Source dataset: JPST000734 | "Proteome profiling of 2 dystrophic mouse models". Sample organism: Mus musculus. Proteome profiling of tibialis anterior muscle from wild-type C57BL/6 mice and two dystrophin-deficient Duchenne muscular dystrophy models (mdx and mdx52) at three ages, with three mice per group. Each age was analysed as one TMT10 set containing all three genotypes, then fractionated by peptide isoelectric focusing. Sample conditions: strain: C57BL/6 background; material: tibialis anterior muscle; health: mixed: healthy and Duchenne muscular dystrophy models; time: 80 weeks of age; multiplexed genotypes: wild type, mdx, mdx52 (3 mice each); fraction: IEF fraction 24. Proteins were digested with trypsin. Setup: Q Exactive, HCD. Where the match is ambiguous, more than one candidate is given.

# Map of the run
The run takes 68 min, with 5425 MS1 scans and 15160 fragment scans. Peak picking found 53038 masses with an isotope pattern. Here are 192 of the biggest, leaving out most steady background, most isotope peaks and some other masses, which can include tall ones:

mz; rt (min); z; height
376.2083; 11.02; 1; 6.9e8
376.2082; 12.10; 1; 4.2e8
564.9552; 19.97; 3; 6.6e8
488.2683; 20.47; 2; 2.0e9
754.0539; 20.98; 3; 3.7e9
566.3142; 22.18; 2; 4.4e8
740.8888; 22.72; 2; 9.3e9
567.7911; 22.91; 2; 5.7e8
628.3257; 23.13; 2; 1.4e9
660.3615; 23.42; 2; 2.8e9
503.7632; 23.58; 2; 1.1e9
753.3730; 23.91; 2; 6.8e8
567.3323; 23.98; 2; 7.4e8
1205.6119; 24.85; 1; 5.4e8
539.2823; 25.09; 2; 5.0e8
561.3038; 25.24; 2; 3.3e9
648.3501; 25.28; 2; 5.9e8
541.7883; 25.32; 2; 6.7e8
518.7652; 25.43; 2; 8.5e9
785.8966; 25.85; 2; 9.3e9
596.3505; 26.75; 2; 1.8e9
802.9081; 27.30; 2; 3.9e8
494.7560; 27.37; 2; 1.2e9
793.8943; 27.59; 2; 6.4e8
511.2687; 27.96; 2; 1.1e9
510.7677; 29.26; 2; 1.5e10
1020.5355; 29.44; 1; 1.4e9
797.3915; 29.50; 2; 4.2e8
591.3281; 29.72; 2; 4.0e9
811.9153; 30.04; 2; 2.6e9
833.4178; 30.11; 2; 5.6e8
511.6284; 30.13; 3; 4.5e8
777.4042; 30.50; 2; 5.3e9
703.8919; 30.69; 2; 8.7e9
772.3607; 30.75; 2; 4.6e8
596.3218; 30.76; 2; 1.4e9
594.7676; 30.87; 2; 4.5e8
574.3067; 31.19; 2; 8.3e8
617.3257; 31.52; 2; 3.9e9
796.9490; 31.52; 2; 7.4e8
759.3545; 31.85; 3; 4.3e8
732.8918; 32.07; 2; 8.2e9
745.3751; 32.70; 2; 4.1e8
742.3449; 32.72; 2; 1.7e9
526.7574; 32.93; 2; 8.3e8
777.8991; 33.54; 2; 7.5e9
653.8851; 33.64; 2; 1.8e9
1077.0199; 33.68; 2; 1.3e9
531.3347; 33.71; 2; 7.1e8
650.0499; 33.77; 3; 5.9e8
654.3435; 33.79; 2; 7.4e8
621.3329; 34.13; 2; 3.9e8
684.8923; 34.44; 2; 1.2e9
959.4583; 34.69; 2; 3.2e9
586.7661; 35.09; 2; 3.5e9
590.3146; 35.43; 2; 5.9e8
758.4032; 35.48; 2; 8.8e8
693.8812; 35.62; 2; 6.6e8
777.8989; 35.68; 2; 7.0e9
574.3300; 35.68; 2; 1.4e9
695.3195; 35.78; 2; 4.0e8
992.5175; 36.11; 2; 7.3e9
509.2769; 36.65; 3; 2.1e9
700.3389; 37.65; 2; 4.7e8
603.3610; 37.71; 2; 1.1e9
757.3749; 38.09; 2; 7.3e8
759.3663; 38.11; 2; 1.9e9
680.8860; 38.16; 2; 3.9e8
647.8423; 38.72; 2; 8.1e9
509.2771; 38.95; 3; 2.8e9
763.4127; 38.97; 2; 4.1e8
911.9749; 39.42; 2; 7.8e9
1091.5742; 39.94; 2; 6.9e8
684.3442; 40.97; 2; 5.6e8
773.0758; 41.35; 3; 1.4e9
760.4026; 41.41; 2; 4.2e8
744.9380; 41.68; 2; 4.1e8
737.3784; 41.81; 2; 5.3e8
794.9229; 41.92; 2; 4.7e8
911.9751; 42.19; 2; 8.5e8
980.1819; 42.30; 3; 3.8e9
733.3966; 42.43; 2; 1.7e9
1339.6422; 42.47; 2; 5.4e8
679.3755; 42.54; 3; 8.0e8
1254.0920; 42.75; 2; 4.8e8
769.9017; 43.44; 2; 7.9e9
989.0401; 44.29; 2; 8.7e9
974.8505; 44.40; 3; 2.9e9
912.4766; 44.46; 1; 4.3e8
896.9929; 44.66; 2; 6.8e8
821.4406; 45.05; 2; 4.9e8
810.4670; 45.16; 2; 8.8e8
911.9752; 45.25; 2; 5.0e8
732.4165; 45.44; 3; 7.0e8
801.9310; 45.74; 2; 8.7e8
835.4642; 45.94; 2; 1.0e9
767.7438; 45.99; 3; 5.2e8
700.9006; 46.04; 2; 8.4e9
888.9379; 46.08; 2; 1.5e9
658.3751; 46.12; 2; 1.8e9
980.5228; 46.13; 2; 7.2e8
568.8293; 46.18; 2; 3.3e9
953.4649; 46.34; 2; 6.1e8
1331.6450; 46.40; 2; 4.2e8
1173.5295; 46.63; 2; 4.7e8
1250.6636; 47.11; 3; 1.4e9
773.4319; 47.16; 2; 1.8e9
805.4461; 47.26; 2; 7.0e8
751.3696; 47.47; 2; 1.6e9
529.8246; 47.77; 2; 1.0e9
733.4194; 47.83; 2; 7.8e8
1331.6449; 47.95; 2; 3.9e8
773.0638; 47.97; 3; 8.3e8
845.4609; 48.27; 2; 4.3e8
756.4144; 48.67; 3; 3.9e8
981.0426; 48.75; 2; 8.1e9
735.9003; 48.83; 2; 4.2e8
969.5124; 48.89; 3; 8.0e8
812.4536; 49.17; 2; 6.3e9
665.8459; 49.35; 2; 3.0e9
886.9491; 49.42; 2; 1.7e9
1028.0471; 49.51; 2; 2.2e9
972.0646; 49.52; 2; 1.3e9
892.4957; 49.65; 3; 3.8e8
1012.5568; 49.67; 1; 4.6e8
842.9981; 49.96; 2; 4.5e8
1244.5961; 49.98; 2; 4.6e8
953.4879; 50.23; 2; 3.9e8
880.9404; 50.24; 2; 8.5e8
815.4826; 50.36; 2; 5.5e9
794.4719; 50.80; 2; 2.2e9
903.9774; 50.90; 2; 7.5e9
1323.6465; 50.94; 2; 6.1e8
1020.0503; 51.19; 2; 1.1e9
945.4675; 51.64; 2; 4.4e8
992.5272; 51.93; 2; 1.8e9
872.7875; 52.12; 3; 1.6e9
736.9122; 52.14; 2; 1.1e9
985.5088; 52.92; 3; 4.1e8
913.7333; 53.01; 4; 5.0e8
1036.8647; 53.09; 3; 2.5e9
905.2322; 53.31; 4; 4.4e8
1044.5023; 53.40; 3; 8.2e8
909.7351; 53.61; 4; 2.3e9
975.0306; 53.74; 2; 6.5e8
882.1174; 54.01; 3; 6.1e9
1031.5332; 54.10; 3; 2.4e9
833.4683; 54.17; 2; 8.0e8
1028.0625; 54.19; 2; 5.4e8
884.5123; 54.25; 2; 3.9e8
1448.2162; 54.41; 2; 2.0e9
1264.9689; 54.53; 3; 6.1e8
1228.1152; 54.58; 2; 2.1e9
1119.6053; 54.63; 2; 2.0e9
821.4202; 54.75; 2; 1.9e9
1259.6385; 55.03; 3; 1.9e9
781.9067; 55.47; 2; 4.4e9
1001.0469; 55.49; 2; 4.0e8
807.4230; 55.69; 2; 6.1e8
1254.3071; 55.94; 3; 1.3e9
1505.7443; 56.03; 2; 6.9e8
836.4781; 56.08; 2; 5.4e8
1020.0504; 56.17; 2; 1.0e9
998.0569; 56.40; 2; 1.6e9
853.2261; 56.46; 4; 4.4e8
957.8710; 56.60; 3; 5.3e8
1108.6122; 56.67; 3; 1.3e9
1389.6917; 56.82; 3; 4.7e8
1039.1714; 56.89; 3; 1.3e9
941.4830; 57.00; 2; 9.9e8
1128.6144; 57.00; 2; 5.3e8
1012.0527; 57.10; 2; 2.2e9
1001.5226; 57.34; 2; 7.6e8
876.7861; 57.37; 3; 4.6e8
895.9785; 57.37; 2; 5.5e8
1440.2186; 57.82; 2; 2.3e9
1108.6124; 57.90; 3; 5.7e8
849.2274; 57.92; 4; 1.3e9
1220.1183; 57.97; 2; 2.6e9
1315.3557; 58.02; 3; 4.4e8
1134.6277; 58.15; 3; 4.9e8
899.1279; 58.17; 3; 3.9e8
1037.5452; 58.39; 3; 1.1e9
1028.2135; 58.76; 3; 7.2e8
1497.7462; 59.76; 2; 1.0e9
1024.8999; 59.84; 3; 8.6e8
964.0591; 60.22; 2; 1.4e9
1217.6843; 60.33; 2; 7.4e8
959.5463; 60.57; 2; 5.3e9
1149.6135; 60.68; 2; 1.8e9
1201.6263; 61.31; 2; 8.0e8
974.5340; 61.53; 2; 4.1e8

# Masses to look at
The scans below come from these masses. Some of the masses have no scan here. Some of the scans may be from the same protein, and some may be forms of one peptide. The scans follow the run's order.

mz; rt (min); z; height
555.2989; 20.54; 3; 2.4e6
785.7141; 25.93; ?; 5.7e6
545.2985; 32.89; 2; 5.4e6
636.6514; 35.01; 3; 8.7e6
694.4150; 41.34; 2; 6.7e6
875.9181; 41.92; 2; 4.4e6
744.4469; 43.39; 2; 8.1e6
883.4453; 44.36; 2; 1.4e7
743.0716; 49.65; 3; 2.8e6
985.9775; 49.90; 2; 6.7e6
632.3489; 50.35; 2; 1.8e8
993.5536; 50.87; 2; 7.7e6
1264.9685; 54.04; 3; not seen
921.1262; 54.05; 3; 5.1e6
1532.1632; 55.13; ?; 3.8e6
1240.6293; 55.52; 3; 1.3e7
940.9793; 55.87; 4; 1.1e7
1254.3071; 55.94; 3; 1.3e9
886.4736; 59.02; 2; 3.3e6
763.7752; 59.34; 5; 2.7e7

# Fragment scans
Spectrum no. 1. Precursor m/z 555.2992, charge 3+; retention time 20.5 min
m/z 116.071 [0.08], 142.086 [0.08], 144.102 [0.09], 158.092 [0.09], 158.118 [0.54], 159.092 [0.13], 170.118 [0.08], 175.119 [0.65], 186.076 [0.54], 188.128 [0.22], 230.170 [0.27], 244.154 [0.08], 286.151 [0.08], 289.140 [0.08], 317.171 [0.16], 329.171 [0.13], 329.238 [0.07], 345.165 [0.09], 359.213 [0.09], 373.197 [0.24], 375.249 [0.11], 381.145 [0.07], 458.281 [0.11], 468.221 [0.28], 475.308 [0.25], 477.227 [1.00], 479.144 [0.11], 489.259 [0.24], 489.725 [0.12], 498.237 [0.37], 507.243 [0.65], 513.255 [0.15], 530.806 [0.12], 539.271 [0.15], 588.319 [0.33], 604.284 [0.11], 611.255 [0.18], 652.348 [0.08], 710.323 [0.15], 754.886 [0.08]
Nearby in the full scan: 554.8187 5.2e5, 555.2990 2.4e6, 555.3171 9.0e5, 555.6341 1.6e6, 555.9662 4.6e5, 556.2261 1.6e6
What each peak is:
y1 +R	175.119
y3 +QW	489.259
y4 +D	604.284
b1 +[TMT6plex]-E	359.213
b4 +ASA	588.319
b6^2 +K[TMT6plex]D	530.806
b8^2 +DQ	652.348
y1-NH3	158.092
Imm-W	159.092
cleaved tag	230.170
Call: [TMT6plex]-EASAK[TMT6plex]DDQWR
Est. probability: 99%
Source protein: Myomesin-1 (Myom1, Q62234)

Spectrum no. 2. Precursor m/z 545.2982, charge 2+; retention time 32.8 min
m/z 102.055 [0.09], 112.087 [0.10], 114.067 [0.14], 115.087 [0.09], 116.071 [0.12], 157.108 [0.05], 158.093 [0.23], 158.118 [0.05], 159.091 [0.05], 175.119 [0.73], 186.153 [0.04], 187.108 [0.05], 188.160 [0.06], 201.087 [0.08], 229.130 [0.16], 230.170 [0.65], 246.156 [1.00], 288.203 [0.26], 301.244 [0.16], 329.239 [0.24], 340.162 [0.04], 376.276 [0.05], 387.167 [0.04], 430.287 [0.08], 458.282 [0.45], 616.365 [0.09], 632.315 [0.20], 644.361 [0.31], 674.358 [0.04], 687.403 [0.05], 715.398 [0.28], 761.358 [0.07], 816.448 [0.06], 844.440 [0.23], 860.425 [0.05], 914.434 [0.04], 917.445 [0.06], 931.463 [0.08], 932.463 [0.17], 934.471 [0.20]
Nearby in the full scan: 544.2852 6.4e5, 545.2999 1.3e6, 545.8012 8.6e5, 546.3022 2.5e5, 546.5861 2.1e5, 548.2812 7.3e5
What each peak is:
y1 +R	175.119
y2 +A	246.156
y5 +WAE	632.315
y6 +E	761.358
b1 +[TMT6plex]-V	329.239
b2 +E	458.282
b3 +W	644.361
b4 +A	715.398
b5 +E	844.440
y1-H2O	157.108
y1-NH3	158.093
y2-NH3	229.130
a1	301.244
a2	430.287
a3	616.365
a4	687.403
a5	816.448
int(AE)	201.087
int(EWA)	387.167
Imm-E	102.055
Imm-R-NH3	112.087
Imm-W	159.091
cleaved tag	230.170
Call: [TMT6plex]-VEWAEAR
Est. probability: 99%
Source protein: Carnitine O-palmitoyltransferase 1, muscle isoform (Cpt1b, Q924X2)

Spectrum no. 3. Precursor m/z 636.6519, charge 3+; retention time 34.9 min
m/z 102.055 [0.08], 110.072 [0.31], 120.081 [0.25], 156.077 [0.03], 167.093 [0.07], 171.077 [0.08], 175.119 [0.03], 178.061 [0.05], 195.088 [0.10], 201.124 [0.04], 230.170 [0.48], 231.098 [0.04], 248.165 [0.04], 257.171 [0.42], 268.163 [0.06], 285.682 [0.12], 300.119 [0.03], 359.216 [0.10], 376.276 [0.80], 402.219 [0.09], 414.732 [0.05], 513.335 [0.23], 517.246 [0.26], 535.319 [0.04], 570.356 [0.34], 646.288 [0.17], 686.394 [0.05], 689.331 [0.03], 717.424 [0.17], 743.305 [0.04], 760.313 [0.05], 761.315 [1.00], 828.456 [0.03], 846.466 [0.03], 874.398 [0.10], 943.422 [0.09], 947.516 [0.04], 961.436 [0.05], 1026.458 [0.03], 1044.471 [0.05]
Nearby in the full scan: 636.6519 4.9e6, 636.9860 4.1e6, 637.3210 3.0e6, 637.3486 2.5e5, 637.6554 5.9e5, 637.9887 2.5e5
What each peak is:
y1 +K[TMT6plex]	376.276
y2 +H	513.335
y2^2	257.171
y3 +G	570.356
y3^2	285.682
y4 +F	717.424
y4^2	359.216
y5 +E	846.466
y6 +T	947.516
b2 +[TMT6plex]-GD	402.219
b3 +D	517.246
b4 +E	646.288
b5 +D	761.315
b6 +I	874.398
b7 +S	961.436
y5-H2O	828.456
y5-H2O^2	414.732
b5-H2O	743.305
b7-H2O	943.422
b8-H2O	1044.471
int(GH-CO)	167.093
int(GH)	195.088
int(IS)	201.124
int(TE)	231.098
Imm-E	102.055
Imm-H	110.072
Imm-F	120.081
cleaved tag	230.170
Call: [TMT6plex]-GDDEDISTEFGHK[TMT6plex]
Est. probability: 99%
Source protein: Histidine rich calcium binding protein (Hrc, G5E8J6)

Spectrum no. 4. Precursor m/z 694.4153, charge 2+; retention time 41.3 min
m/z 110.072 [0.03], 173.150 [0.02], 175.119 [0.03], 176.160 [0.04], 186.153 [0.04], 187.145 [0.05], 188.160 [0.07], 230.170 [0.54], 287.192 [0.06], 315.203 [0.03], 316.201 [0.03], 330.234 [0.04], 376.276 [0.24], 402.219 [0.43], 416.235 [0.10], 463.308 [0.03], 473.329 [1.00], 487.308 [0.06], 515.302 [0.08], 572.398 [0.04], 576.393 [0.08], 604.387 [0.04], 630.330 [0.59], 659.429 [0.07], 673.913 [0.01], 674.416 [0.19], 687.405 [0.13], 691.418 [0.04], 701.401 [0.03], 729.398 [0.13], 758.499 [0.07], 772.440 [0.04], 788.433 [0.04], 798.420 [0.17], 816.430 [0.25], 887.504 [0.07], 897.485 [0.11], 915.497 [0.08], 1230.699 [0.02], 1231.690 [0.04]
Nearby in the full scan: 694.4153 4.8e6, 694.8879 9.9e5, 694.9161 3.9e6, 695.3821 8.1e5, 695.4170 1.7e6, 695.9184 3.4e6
What each peak is:
y1 +K[TMT6plex]	376.276
y2 +P	473.329
y3 +V	572.398
y4 +S	659.429
y5 +V	758.499
b1 +[TMT6plex]-G	287.192
b2 +D	402.219
b3 +I	515.302
b4 +D	630.330
b5 +V	729.398
b6 +S	816.430
b7 +V	915.497
b6-H2O	798.420
b7-H2O	897.485
a3	487.308
a5	701.401
a6	788.433
a7	887.504
cleaved tag	230.170
Call: [TMT6plex]-GDIDVSVPK[TMT6plex]
Est. probability: 99%
Source protein: AHNAK nucleoprotein (Ahnak, E9Q616)

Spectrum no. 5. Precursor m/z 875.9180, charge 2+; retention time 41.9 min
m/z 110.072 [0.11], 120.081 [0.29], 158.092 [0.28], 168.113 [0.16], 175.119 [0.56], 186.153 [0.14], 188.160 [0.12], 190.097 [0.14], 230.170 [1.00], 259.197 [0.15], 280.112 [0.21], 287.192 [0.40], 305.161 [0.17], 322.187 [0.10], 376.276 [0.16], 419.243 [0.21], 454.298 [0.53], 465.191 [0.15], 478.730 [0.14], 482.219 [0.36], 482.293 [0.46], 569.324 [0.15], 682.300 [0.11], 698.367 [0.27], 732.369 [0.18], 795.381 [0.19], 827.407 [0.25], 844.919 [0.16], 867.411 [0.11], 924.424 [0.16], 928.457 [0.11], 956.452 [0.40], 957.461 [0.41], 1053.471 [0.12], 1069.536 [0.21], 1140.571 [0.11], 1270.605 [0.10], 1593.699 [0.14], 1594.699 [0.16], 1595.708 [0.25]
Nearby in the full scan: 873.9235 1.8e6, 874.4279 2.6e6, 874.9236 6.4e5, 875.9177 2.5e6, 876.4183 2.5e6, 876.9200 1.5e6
What each peak is:
y1 +R	175.119
y4 +GHL	482.293
y6 +TD	698.367
y7 +E	827.407
y8 +E	956.452
y8^2	478.730
b5	795.381
b6 +E	924.424
b7 +E	1053.471
y1-NH3	158.092
prec-NH3^2	867.411
Imm-H	110.072
cleaved tag	230.170
y8 13C	957.461
Call: [TMT6plex]-M[Oxidation]STETEETDGHLR
Est. probability: 30%
Other contenders: something unlisted (70%)
Source protein: Ubiquitin carboxyl-terminal hydrolase 15 (Usp15, Q8R5H1), if the peptide is right

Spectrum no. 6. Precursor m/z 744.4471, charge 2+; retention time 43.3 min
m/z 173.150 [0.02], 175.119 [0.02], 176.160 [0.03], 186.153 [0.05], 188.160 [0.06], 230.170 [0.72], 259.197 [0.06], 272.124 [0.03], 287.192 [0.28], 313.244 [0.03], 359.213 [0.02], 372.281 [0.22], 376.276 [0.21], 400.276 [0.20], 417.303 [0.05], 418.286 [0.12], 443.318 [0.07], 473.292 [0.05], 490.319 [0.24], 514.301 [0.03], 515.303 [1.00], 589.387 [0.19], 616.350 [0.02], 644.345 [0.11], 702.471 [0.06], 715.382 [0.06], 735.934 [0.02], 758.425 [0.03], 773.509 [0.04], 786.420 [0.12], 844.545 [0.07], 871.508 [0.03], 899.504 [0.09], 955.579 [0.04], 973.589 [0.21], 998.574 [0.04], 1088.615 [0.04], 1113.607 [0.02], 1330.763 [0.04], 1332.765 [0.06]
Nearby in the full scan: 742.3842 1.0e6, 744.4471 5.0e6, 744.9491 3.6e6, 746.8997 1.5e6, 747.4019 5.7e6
What each peak is:
y1 +K[TMT6plex]	376.276
y2 +N	490.319
y3 +V	589.387
y4 +I	702.471
y5 +A	773.509
y6 +A	844.545
y7 +E	973.589
y8 +N[Deamidated]	1088.615
b1 +[TMT6plex]-G	287.192
b2 +L	400.276
b3 +N[Deamidated]	515.303
b4 +E	644.345
b5 +A	715.382
b6 +A	786.420
b7 +I	899.504
b8 +V	998.574
y2-NH3	473.292
y7-H2O	955.579
a1	259.197
a2	372.281
a4	616.350
a6	758.425
a7	871.508
prec-NH3^2	735.934
int(EAA)	272.124
cleaved tag	230.170
Call: [TMT6plex]-GLN[Deamidated]EAAIVNK[TMT6plex]
Est. probability: 99%
Source protein: Myomesin-1 (Myom1, Q62234)

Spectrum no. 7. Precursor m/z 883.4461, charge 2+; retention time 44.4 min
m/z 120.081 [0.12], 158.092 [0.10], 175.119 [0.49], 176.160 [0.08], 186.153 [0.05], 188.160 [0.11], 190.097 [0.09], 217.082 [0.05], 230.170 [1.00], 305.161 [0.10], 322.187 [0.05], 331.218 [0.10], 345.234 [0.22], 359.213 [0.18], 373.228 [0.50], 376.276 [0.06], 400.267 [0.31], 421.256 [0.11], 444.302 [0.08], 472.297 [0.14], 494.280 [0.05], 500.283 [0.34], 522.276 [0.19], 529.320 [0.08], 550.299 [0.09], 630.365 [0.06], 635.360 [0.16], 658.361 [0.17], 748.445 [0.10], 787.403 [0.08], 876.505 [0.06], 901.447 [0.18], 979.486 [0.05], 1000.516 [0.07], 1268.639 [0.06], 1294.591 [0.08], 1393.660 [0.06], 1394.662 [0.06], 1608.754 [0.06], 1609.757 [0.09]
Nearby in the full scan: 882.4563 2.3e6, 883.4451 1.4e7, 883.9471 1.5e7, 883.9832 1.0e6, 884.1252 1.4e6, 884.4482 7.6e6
What each peak is:
y1 +R	175.119
y2 +F	322.187
y3 +V	421.256
y4 +E	550.299
y8	979.486
y11 +GEE	1294.591
y12 +V	1393.660
b1 +[TMT6plex]-E[Methyl]	373.228
b2 +V	472.297
b3 +G	529.320
b4 +E	658.361
b5 +E	787.403
b6 +N	901.447
b7 +V	1000.516
y1-NH3	158.092
y2-NH3	305.161
a1	345.234
a2	444.302
a4	630.365
int(SE)	217.082
Imm-F	120.081
cleaved tag	230.170
y12 13C	1394.662
Call: [TMT6plex]-E[Methyl]VGEENVSEEVFR
Est. probability: 90%
Source protein: Histidine rich calcium binding protein (Hrc, G5E8J6)

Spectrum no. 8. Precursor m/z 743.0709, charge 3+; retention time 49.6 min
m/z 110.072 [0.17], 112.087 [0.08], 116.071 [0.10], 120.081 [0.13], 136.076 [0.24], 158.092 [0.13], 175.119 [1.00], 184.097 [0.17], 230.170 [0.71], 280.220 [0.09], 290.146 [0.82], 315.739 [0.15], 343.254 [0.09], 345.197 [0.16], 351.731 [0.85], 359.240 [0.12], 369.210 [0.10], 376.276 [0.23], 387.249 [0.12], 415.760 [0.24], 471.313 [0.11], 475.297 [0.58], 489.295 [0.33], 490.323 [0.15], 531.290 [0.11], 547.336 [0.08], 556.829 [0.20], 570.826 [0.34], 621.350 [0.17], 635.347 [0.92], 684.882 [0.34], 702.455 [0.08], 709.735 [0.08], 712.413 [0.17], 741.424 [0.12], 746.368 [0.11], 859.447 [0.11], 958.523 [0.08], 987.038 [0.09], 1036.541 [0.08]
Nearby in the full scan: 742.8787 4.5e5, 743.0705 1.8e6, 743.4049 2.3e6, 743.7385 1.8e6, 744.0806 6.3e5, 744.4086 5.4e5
What each peak is:
y1 +R	175.119
y2 +D	290.146
y5 +LK[Succinyl]D	746.368
y6 +I	859.447
y7 +V	958.523
b2 +[TMT6plex]-K[TMT6plex]D	702.455
b2^2	351.731
b3^2 +A	387.249
b4^2 +G	415.760
b5^2 +F	489.295
b6^2 +Y	570.826
b7^2 +E	635.347
b8^2 +V	684.882
b9^2 +I	741.424
y1-NH3	158.092
Imm-R-NH3	112.087
Imm-F	120.081
Imm-Y	136.076
cleaved tag	230.170
Call: [TMT6plex]-K[TMT6plex]DAGFYEVILK[Succinyl]DDR
Est. probability: 85%
Other contenders: something unlisted (15%)
Source protein: Myomesin-1 (Myom1, Q62234)

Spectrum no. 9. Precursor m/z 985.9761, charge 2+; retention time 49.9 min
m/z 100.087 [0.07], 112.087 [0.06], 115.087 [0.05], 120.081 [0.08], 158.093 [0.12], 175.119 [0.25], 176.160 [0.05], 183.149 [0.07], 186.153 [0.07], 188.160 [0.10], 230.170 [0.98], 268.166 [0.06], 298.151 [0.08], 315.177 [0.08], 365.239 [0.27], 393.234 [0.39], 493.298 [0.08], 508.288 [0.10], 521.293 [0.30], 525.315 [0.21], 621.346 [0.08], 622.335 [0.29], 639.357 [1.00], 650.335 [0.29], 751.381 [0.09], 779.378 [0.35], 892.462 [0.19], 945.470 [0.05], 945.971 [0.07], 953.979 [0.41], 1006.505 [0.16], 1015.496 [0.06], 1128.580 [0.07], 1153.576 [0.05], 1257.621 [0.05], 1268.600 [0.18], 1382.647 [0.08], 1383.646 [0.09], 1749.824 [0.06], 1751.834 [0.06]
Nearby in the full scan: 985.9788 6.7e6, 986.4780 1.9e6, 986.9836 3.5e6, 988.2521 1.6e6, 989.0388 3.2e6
What each peak is:
y1 +R	175.119
b1 +[TMT6plex]-Y	393.234
b2 +Q	521.293
b3 +E	650.335
b4 +E	779.378
b5 +L	892.462
b6 +N	1006.505
b7 +F	1153.576
b8 +D	1268.600
b9 +N	1382.647
y1-NH3	158.093
y3-CH4SO	315.177
y5-CH4SO	525.315
y6-CH4SO	639.357
y9-CH4SO	1015.496
y10-CH4SO	1128.580
y11-CH4SO	1257.621
a1	365.239
a2	493.298
a3	622.335
a4	751.381
prec-CH4SO^2	953.979
int(PLG)	268.166
Imm-R-NH3	112.087
Imm-F	120.081
cleaved tag	230.170
b9 13C	1383.646
Call: [TMT6plex]-YQEELNFDNPLGM[Oxidation]R
Est. probability: 99%
Source protein: Ubiquitin carboxyl-terminal hydrolase 15 (Usp15, Q8R5H1)

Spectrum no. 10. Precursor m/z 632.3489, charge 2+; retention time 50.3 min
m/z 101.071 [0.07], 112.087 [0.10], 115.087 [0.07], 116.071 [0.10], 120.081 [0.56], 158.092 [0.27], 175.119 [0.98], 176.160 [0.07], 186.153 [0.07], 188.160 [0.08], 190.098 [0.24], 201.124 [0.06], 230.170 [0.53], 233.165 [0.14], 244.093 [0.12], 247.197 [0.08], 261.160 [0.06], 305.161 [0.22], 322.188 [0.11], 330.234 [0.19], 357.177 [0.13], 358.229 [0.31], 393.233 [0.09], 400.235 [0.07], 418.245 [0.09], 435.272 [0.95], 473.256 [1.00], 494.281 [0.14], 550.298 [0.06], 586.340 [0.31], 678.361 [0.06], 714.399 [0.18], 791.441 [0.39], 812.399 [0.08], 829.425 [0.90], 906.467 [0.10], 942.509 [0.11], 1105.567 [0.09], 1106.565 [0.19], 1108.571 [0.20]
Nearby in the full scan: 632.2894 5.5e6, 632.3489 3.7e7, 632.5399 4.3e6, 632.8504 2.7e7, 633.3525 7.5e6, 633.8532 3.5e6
What each peak is:
y1 +R	175.119
y2 +F	322.188
y3 +L	435.272
y4 +D	550.298
y5 +Q	678.361
y6 +L	791.441
y7 +D	906.467
b1 +[TMT6plex]-Q	358.229
b2 +D	473.256
b3 +L	586.340
b4 +Q	714.399
b5 +D	829.425
b6 +L	942.509
y1-NH3	158.092
y2-NH3	305.161
y3-NH3	418.245
b5-NH3	812.399
a1	330.234
int(LF-CO)	233.165
int(QD)	244.093
int(LF)	261.160
int(DLQ)	357.177
Imm-Q	101.071
Imm-R-NH3	112.087
Imm-F	120.081
cleaved tag	230.170
Call: [TMT6plex]-QDLQDLFR
Est. probability: 99%
Source protein: Carnitine O-palmitoyltransferase 1, muscle isoform (Cpt1b, Q924X2)

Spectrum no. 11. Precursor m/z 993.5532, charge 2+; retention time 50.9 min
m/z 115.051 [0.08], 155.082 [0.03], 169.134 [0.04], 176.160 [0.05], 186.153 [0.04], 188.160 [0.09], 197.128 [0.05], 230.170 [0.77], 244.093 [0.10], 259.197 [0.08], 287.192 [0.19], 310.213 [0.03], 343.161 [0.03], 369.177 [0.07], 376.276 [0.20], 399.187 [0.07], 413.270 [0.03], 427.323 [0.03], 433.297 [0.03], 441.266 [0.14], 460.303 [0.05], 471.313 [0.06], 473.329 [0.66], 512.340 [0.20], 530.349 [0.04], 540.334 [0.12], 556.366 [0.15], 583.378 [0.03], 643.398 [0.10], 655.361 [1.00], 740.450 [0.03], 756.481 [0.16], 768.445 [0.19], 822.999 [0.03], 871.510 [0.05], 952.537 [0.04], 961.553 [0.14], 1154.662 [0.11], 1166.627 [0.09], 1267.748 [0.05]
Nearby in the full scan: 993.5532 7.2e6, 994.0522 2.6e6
What each peak is:
y1 +K[TMT6plex]	376.276
y2 +P	473.329
b1 +[TMT6plex]-G	287.192
b3 +PG	441.266
b4 +V	540.334
b5 +D	655.361
b6 +L	768.445
b8 +PS	952.537
b10 +VD	1166.627
y3-CH4SO	556.366
y4-CH4SO	643.398
y5-CH4SO	756.481
y6-CH4SO	871.510
y9-CH4SO	1154.662
y10-CH4SO	1267.748
a1	259.197
a3	413.270
a4	512.340
a6	740.450
prec-CH4SO^2	961.553
int(PG)	155.082
int(PGVD)	369.177
int(PSVD)	399.187
cleaved tag	230.170
Call: [TMT6plex]-GPGVDLPSVDLSM[Oxidation]PK[TMT6plex]
Est. probability: 99%
Source protein: AHNAK nucleoprotein (Ahnak, E9Q616)

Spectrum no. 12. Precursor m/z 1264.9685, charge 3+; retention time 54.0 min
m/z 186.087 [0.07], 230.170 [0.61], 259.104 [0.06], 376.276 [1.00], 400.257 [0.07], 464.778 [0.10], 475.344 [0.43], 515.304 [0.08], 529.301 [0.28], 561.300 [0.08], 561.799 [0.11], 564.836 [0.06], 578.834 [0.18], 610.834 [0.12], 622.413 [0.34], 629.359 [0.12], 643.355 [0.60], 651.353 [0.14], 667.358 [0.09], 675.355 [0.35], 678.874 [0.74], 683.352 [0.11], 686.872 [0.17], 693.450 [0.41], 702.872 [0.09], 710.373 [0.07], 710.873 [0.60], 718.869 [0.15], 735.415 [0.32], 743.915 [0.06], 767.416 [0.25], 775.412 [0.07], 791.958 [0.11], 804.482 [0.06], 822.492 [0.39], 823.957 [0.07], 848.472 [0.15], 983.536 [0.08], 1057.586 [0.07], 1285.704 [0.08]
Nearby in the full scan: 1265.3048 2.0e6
What each peak is:
y1 +K[TMT6plex]	376.276
y2 +V	475.344
y3 +F	622.413
y4 +A	693.450
y5 +E	822.492
b7^2	683.352
b8^2 +A	718.869
b9^2 +L	775.412
y5-H2O	804.482
int(SNG)	259.104
cleaved tag	230.170
Call: [TMT6plex]-M[Dioxidation]K[TMT6plex]EEEVEALLAGQEDSNGC[Carbamidomethyl]INYEAFVK[TMT6plex]
Est. probability: 35%
Other contenders: something unlisted (65%)
Source protein: Myosin light chain 1/3, skeletal muscle isoform (Myl1, P05977), if the peptide is right

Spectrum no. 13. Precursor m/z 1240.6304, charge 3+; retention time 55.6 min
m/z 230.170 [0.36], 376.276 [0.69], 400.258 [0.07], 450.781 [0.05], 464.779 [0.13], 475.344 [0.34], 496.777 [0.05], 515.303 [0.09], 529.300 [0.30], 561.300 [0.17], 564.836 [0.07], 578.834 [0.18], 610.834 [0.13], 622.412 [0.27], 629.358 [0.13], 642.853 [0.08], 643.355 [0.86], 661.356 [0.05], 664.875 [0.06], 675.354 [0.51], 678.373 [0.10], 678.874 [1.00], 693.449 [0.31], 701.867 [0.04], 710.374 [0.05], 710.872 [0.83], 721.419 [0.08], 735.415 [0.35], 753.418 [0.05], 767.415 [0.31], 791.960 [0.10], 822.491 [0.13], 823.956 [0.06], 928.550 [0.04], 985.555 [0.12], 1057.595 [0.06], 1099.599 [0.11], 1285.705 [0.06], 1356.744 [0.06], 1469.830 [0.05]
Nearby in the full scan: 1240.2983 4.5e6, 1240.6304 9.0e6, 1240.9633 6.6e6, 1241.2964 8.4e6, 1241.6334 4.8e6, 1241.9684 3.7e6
What each peak is:
y1 +K[TMT6plex]	376.276
y2 +V	475.344
y3 +F	622.412
y4 +A	693.449
y5 +E	822.491
y6 +Y	985.555
y7 +N	1099.599
b4^2	496.777
b5^2 +E	561.300
b6^2 +V	610.834
b7^2 +E	675.354
b8^2 +A	710.872
b9^2 +L	767.415
b10^2 +L	823.956
b4-CH4SO	928.550
b5-CH4SO	1057.595
b7-CH4SO	1285.705
b8-CH4SO	1356.744
b8-H2O^2	701.867
b9-CH4SO	1469.830
cleaved tag	230.170
Call: [TMT6plex]-M[Oxidation]K[TMT6plex]EEEVEALLAGQEDSNGCINYEAFVK[TMT6plex]
Est. probability: 99%
Source protein: Myosin light chain 1/3, skeletal muscle isoform (Myl1, P05977)

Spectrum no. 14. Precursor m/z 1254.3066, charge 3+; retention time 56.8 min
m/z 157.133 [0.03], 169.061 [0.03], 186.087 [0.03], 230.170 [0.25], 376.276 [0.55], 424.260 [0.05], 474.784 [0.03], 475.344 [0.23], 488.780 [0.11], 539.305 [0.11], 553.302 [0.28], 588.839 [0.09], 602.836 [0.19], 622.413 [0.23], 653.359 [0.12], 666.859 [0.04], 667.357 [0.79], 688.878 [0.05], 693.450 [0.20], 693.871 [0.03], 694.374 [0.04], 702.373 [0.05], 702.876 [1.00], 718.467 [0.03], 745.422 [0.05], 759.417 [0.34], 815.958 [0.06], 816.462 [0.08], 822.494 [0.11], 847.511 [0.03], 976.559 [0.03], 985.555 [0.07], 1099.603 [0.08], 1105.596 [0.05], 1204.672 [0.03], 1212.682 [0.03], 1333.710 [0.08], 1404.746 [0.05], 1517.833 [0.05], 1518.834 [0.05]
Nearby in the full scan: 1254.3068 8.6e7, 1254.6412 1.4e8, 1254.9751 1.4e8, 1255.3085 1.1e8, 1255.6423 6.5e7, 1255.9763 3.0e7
Relative to scan 13, this peptide measures about 41.03 Da heavier. The peaks in common include scan 13's y1, y2, y3, y4, y5, y6 and y7.
What each peak is:
y1 +K[TMT6plex]	376.276
y2 +V	475.344
y3 +F	622.413
y4 +A	693.450
y5 +E	822.494
y6 +Y	985.555
y7 +N	1099.603
y8 +I	1212.682
b2 +[TMT6plex]-MK[TMT6plex]	718.467
b3 +E	847.511
b3^2	424.260
b4 +E	976.559
b4^2	488.780
b5 +E	1105.596
b5^2	553.302
b6 +V	1204.672
b6^2	602.836
b7 +E	1333.710
b7^2	667.357
b8 +A	1404.746
b8^2	702.876
b9 +L	1517.833
b9^2	759.417
b10^2 +L	815.958
b8-H2O^2	693.871
int(GQ)	186.087
cleaved tag	230.170
b8-H2O^2 13C	694.374
b10^2 13C	816.462
b9 13C	1518.834
Call: [TMT6plex]-MK[TMT6plex]EEEVEALLAGQEDSNGC[Carbamidomethyl]INYEAFVK[TMT6plex]
Est. probability: 99%
Source protein: Myosin light chain 1/3, skeletal muscle isoform (Myl1, P05977)

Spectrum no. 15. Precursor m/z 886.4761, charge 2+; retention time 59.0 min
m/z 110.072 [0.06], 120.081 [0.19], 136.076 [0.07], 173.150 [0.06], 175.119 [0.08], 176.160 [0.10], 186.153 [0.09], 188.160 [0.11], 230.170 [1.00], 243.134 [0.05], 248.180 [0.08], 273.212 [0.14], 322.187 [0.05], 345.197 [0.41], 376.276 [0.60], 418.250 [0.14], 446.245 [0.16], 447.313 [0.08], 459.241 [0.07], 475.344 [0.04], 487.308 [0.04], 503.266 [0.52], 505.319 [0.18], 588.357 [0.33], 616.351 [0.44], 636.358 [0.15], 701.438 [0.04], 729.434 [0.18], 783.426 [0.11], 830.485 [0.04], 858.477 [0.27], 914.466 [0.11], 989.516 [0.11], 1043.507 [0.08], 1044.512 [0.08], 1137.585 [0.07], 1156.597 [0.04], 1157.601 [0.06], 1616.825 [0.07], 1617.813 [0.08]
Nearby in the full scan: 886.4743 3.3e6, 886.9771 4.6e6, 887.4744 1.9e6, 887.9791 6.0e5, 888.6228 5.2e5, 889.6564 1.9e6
What each peak is:
y1 +K[TMT6plex]	376.276
y2 +E	505.319
y3 +M	636.358
y4 +F	783.426
y5 +M	914.466
y6 +E	1043.507
y7 +I	1156.597
b1 +[TMT6plex]-N[Deamidated]	345.197
b2 +T	446.245
b3 +G	503.266
b4 +I	616.351
b5 +I	729.434
b6 +E	858.477
b7 +M	989.516
y2-H2O	487.308
a2	418.250
a4	588.357
a5	701.438
a6	830.485
int(IE)	243.134
Imm-F	120.081
cleaved tag	230.170
y6 13C	1044.512
Call: [TMT6plex]-N[Deamidated]TGIIEMFMEK[TMT6plex]
Est. probability: 99%
Source protein: Myomesin-1 (Myom1, Q62234)

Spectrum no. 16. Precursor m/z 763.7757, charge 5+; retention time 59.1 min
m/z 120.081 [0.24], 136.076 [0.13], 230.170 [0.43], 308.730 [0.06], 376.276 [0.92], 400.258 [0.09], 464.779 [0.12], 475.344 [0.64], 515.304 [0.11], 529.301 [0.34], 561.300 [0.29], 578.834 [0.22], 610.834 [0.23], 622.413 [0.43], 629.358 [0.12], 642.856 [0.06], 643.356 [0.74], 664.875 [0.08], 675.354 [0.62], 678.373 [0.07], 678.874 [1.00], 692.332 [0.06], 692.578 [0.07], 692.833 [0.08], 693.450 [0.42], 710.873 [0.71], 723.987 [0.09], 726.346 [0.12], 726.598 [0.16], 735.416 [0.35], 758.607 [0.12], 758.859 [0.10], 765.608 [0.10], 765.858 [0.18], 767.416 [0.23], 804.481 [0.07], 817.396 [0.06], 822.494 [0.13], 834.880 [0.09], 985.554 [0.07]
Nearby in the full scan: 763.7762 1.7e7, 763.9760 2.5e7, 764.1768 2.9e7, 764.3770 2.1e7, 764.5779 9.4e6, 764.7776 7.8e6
What each peak is:
y1 +K[TMT6plex]	376.276
y2 +V	475.344
y3 +F	622.413
y4 +A	693.450
y5 +E	822.494
y6 +Y	985.554
b5^2	561.300
b6^2 +V	610.834
b7^2 +E	675.354
b8^2 +A	710.873
b9^2 +L	767.416
y5-H2O	804.481
Imm-F	120.081
Imm-Y	136.076
cleaved tag	230.170
Call: [TMT6plex]-M[Oxidation]K[TMT6plex]EEEVEALLAGQEDSNGC[Carbamidomethyl]INYEAFVK[TMT6plex] + a calcium ion in place of two protons (+37.947 Da) (site open)
Est. probability: 40%
Other contenders: something unlisted (60%)
Source protein: Myosin light chain 1/3, skeletal muscle isoform (Myl1, P05977), if the peptide is right

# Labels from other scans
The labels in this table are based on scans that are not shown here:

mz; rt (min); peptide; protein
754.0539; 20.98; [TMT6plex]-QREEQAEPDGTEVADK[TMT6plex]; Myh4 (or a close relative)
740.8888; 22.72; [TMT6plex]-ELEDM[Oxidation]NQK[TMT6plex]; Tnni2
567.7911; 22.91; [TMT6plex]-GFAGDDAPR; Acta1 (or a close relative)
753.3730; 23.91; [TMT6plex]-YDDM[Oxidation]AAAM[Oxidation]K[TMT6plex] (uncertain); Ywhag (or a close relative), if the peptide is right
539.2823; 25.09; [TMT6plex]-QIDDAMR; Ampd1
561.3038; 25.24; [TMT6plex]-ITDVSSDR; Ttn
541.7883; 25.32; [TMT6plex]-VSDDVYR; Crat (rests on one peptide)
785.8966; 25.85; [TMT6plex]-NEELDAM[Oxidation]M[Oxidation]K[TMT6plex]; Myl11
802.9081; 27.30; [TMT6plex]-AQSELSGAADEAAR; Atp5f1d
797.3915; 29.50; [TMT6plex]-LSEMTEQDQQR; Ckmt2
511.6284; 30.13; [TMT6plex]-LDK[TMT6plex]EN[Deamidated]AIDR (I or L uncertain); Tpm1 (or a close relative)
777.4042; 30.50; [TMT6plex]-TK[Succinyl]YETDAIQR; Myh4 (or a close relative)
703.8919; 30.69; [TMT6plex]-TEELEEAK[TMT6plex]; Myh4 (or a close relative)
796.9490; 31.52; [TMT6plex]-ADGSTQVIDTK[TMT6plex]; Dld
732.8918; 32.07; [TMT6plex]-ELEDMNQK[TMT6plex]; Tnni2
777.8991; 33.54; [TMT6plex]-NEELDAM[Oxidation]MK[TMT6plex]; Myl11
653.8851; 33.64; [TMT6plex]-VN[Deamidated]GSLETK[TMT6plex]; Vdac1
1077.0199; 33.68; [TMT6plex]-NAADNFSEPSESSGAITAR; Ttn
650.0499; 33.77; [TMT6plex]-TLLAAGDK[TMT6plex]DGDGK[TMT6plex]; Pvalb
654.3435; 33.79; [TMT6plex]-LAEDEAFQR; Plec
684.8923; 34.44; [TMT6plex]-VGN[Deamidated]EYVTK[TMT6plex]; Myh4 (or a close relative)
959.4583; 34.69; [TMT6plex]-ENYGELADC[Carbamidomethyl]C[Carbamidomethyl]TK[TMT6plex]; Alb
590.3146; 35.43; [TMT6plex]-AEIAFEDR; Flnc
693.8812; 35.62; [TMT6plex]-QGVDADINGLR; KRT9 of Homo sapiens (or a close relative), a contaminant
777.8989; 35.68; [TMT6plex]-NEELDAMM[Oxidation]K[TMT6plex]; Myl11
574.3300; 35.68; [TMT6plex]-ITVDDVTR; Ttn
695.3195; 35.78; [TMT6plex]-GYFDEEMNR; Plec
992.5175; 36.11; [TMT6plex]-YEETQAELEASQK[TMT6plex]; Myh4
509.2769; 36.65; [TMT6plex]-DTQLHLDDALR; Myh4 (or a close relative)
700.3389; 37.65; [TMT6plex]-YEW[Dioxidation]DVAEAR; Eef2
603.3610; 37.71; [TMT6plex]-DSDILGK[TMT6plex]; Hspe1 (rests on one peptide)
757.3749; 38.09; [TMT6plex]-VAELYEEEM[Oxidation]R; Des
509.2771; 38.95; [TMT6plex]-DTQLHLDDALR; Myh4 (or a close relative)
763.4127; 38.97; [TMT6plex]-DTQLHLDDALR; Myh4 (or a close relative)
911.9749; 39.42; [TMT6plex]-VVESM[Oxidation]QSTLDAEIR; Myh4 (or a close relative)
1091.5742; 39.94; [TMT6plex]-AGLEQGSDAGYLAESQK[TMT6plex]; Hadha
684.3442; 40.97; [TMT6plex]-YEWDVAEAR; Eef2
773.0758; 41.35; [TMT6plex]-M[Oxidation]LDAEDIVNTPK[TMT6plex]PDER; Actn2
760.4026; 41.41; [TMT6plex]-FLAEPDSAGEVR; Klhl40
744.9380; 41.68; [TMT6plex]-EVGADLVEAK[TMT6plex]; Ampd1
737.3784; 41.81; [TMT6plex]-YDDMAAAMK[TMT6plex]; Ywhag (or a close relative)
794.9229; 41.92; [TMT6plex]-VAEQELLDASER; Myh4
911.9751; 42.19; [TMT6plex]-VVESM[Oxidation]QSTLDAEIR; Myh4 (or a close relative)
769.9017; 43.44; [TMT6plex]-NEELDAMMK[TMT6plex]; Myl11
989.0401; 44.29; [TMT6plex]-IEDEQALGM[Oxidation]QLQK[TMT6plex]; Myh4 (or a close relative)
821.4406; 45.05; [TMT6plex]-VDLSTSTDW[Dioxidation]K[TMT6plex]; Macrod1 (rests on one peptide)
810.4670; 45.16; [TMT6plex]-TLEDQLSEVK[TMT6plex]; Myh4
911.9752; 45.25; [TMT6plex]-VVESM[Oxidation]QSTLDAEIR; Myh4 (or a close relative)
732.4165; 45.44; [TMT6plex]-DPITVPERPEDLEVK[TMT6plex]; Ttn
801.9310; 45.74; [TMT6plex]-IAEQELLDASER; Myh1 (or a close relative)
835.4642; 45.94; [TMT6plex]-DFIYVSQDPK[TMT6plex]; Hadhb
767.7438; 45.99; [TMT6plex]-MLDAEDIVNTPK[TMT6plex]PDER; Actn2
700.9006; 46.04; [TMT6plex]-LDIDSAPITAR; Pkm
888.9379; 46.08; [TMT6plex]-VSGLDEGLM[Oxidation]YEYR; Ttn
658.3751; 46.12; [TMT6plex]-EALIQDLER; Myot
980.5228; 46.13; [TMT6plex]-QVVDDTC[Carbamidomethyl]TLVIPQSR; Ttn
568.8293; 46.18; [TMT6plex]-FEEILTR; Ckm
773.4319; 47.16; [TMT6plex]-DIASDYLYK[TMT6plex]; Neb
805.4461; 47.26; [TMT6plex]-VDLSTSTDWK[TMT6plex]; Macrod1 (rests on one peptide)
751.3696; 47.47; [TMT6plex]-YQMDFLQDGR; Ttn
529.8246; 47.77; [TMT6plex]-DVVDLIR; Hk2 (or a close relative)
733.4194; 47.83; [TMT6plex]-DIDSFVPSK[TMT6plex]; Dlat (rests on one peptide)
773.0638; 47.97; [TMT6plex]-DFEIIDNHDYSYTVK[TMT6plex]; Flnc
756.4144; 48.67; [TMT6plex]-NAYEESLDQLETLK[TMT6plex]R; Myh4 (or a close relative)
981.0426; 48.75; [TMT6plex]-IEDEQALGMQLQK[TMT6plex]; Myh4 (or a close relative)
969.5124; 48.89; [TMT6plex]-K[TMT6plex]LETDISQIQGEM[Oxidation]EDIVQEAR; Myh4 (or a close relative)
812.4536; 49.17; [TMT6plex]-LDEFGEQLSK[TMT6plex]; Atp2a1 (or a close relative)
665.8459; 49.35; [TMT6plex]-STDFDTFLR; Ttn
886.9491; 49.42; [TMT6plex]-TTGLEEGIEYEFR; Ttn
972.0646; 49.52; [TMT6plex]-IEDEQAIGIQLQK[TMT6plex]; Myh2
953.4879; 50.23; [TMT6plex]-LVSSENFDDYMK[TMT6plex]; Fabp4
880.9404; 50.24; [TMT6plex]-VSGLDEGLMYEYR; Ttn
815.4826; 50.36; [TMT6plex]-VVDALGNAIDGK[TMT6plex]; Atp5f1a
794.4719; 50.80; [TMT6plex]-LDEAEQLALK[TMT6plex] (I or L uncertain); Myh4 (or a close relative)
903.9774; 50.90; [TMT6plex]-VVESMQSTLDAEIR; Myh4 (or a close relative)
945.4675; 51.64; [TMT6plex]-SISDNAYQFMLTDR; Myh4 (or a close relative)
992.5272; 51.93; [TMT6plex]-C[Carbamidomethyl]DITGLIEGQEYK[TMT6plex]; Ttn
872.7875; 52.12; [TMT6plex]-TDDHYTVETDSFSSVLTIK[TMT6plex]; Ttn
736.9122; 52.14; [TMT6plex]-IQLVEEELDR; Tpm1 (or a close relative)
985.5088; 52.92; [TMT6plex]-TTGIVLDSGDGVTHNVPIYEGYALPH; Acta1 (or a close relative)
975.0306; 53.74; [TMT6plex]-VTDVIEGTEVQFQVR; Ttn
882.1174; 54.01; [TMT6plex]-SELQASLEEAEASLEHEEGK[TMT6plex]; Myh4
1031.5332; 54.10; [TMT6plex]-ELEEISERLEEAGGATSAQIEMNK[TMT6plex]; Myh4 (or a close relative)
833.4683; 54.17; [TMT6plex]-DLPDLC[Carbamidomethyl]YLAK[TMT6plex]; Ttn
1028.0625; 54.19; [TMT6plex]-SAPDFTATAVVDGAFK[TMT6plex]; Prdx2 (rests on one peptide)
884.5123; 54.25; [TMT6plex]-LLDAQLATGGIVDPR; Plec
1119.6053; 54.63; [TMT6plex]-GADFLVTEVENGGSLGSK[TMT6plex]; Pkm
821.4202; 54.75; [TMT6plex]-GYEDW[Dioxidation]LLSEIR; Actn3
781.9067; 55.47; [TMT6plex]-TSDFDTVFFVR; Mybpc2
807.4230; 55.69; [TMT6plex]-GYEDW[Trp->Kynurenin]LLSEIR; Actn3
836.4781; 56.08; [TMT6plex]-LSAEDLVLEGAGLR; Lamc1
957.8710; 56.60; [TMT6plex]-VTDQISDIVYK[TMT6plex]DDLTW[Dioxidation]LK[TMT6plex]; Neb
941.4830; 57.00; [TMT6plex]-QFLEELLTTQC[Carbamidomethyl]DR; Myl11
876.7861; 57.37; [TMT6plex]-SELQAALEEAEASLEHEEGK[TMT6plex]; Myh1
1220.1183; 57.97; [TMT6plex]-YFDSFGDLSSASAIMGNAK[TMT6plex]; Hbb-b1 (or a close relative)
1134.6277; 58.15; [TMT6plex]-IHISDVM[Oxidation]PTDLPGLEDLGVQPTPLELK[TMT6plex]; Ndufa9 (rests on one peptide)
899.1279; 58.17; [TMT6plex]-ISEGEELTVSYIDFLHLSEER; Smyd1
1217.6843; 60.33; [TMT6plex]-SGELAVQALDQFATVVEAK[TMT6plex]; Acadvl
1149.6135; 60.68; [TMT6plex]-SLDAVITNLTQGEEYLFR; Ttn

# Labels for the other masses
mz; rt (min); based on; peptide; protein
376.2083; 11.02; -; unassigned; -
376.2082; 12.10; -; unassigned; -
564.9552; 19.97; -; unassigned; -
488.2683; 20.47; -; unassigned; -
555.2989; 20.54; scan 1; [TMT6plex]-EASAK[TMT6plex]DDQWR; Myom1
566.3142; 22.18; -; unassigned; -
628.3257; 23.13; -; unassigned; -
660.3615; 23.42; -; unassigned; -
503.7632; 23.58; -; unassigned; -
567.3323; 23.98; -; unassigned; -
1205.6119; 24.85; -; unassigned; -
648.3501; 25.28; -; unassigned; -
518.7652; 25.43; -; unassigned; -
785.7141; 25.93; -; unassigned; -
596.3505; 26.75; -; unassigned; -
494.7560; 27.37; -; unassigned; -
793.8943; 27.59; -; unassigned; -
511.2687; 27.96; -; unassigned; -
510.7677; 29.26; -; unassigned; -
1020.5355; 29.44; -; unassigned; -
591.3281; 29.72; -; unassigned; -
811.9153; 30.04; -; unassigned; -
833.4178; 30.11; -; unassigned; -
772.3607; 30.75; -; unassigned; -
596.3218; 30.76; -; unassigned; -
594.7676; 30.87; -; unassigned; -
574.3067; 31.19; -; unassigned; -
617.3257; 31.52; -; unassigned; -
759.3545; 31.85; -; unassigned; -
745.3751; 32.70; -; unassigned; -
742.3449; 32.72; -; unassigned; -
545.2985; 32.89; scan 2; [TMT6plex]-VEWAEAR; Cpt1b
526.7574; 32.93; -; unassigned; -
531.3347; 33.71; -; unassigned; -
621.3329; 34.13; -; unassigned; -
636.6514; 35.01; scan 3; [TMT6plex]-GDDEDISTEFGHK[TMT6plex]; Hrc
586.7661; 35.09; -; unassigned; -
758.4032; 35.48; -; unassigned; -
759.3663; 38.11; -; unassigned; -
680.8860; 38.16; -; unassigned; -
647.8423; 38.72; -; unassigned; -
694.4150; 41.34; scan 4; [TMT6plex]-GDIDVSVPK[TMT6plex]; Ahnak
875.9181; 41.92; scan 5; [TMT6plex]-M[Oxidation]STETEETDGHLR (only a guess); Usp15, if the peptide is right
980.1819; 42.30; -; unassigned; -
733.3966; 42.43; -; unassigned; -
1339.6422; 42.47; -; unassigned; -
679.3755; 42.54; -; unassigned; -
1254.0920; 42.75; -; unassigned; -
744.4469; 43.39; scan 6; [TMT6plex]-GLN[Deamidated]EAAIVNK[TMT6plex]; Myom1
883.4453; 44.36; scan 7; [TMT6plex]-E[Methyl]VGEENVSEEVFR; Hrc
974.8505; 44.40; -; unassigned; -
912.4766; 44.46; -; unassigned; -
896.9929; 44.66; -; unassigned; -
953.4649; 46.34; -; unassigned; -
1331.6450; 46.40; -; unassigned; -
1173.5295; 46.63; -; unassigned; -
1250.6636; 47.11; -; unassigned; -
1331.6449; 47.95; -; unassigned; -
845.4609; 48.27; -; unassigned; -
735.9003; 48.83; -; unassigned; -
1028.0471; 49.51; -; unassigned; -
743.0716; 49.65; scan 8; [TMT6plex]-K[TMT6plex]DAGFYEVILK[Succinyl]DDR; Myom1
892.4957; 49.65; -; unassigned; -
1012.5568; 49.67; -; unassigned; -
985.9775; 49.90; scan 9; [TMT6plex]-YQEELNFDNPLGM[Oxidation]R; Usp15
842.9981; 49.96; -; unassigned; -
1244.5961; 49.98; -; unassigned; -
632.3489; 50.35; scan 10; [TMT6plex]-QDLQDLFR; Cpt1b
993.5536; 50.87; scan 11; [TMT6plex]-GPGVDLPSVDLSM[Oxidation]PK[TMT6plex]; Ahnak
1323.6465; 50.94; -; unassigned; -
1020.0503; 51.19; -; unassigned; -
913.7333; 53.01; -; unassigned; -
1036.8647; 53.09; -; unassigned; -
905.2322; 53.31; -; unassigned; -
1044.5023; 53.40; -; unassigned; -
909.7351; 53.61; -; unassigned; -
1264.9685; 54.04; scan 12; [TMT6plex]-M[Dioxidation]K[TMT6plex]EEEVEALLAGQEDSNGC[Carbamidomethyl]INYEAFVK[TMT6plex] (only a guess); Myl1, if the peptide is right
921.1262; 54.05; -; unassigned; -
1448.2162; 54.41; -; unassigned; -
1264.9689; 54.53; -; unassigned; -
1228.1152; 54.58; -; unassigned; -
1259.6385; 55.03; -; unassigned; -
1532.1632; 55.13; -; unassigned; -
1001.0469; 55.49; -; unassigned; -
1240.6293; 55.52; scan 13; [TMT6plex]-M[Oxidation]K[TMT6plex]EEEVEALLAGQEDSNGCINYEAFVK[TMT6plex]; Myl1
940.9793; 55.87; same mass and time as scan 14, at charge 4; [TMT6plex]-MK[TMT6plex]EEEVEALLAGQEDSNGC[Carbamidomethyl]INYEAFVK[TMT6plex]; Myl1
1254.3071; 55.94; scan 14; [TMT6plex]-MK[TMT6plex]EEEVEALLAGQEDSNGC[Carbamidomethyl]INYEAFVK[TMT6plex]; Myl1
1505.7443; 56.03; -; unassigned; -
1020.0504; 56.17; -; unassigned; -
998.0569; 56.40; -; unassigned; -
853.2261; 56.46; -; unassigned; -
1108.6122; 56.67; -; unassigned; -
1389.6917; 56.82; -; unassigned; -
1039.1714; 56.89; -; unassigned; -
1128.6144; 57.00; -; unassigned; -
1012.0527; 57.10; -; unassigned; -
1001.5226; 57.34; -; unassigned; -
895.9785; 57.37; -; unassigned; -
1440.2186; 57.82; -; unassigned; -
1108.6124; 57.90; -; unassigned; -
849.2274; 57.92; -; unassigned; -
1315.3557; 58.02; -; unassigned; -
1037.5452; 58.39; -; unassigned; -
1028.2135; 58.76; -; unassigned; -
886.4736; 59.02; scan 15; [TMT6plex]-N[Deamidated]TGIIEMFMEK[TMT6plex]; Myom1
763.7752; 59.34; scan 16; [TMT6plex]-M[Oxidation]K[TMT6plex]EEEVEALLAGQEDSNGC[Carbamidomethyl]INYEAFVK[TMT6plex] plus a calcium ion in place of two protons (+37.947 Da), site not determined (only a guess); Myl1, if the peptide is right
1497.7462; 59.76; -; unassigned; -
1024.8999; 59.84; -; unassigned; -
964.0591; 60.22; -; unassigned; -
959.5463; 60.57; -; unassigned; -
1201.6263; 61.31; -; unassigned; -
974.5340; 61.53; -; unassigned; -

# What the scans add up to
- Scans 1, 6, 8 and 15: 4 peptides of Myomesin-1 (Myom1, Q62234). These scans cover residues 1061-1080, 1279-1289 and 1403-1416 of its 1667 residues.
- Scans 2 and 10: 2 peptides of Carnitine O-palmitoyltransferase 1, muscle isoform (Cpt1b, Q924X2). These scans cover residues 390-396 and 627-634 of its 772 residues.
- Scans 3 and 7: 2 peptides of Histidine rich calcium binding protein (Hrc, G5E8J6). These scans cover residues 97-109 and 468-480 of its 738 residues.
- Scans 4 and 11: 2 peptides of AHNAK nucleoprotein (Ahnak, E9Q616). These scans cover residues 2312-2320 and 5062-5076 of its 5656 residues.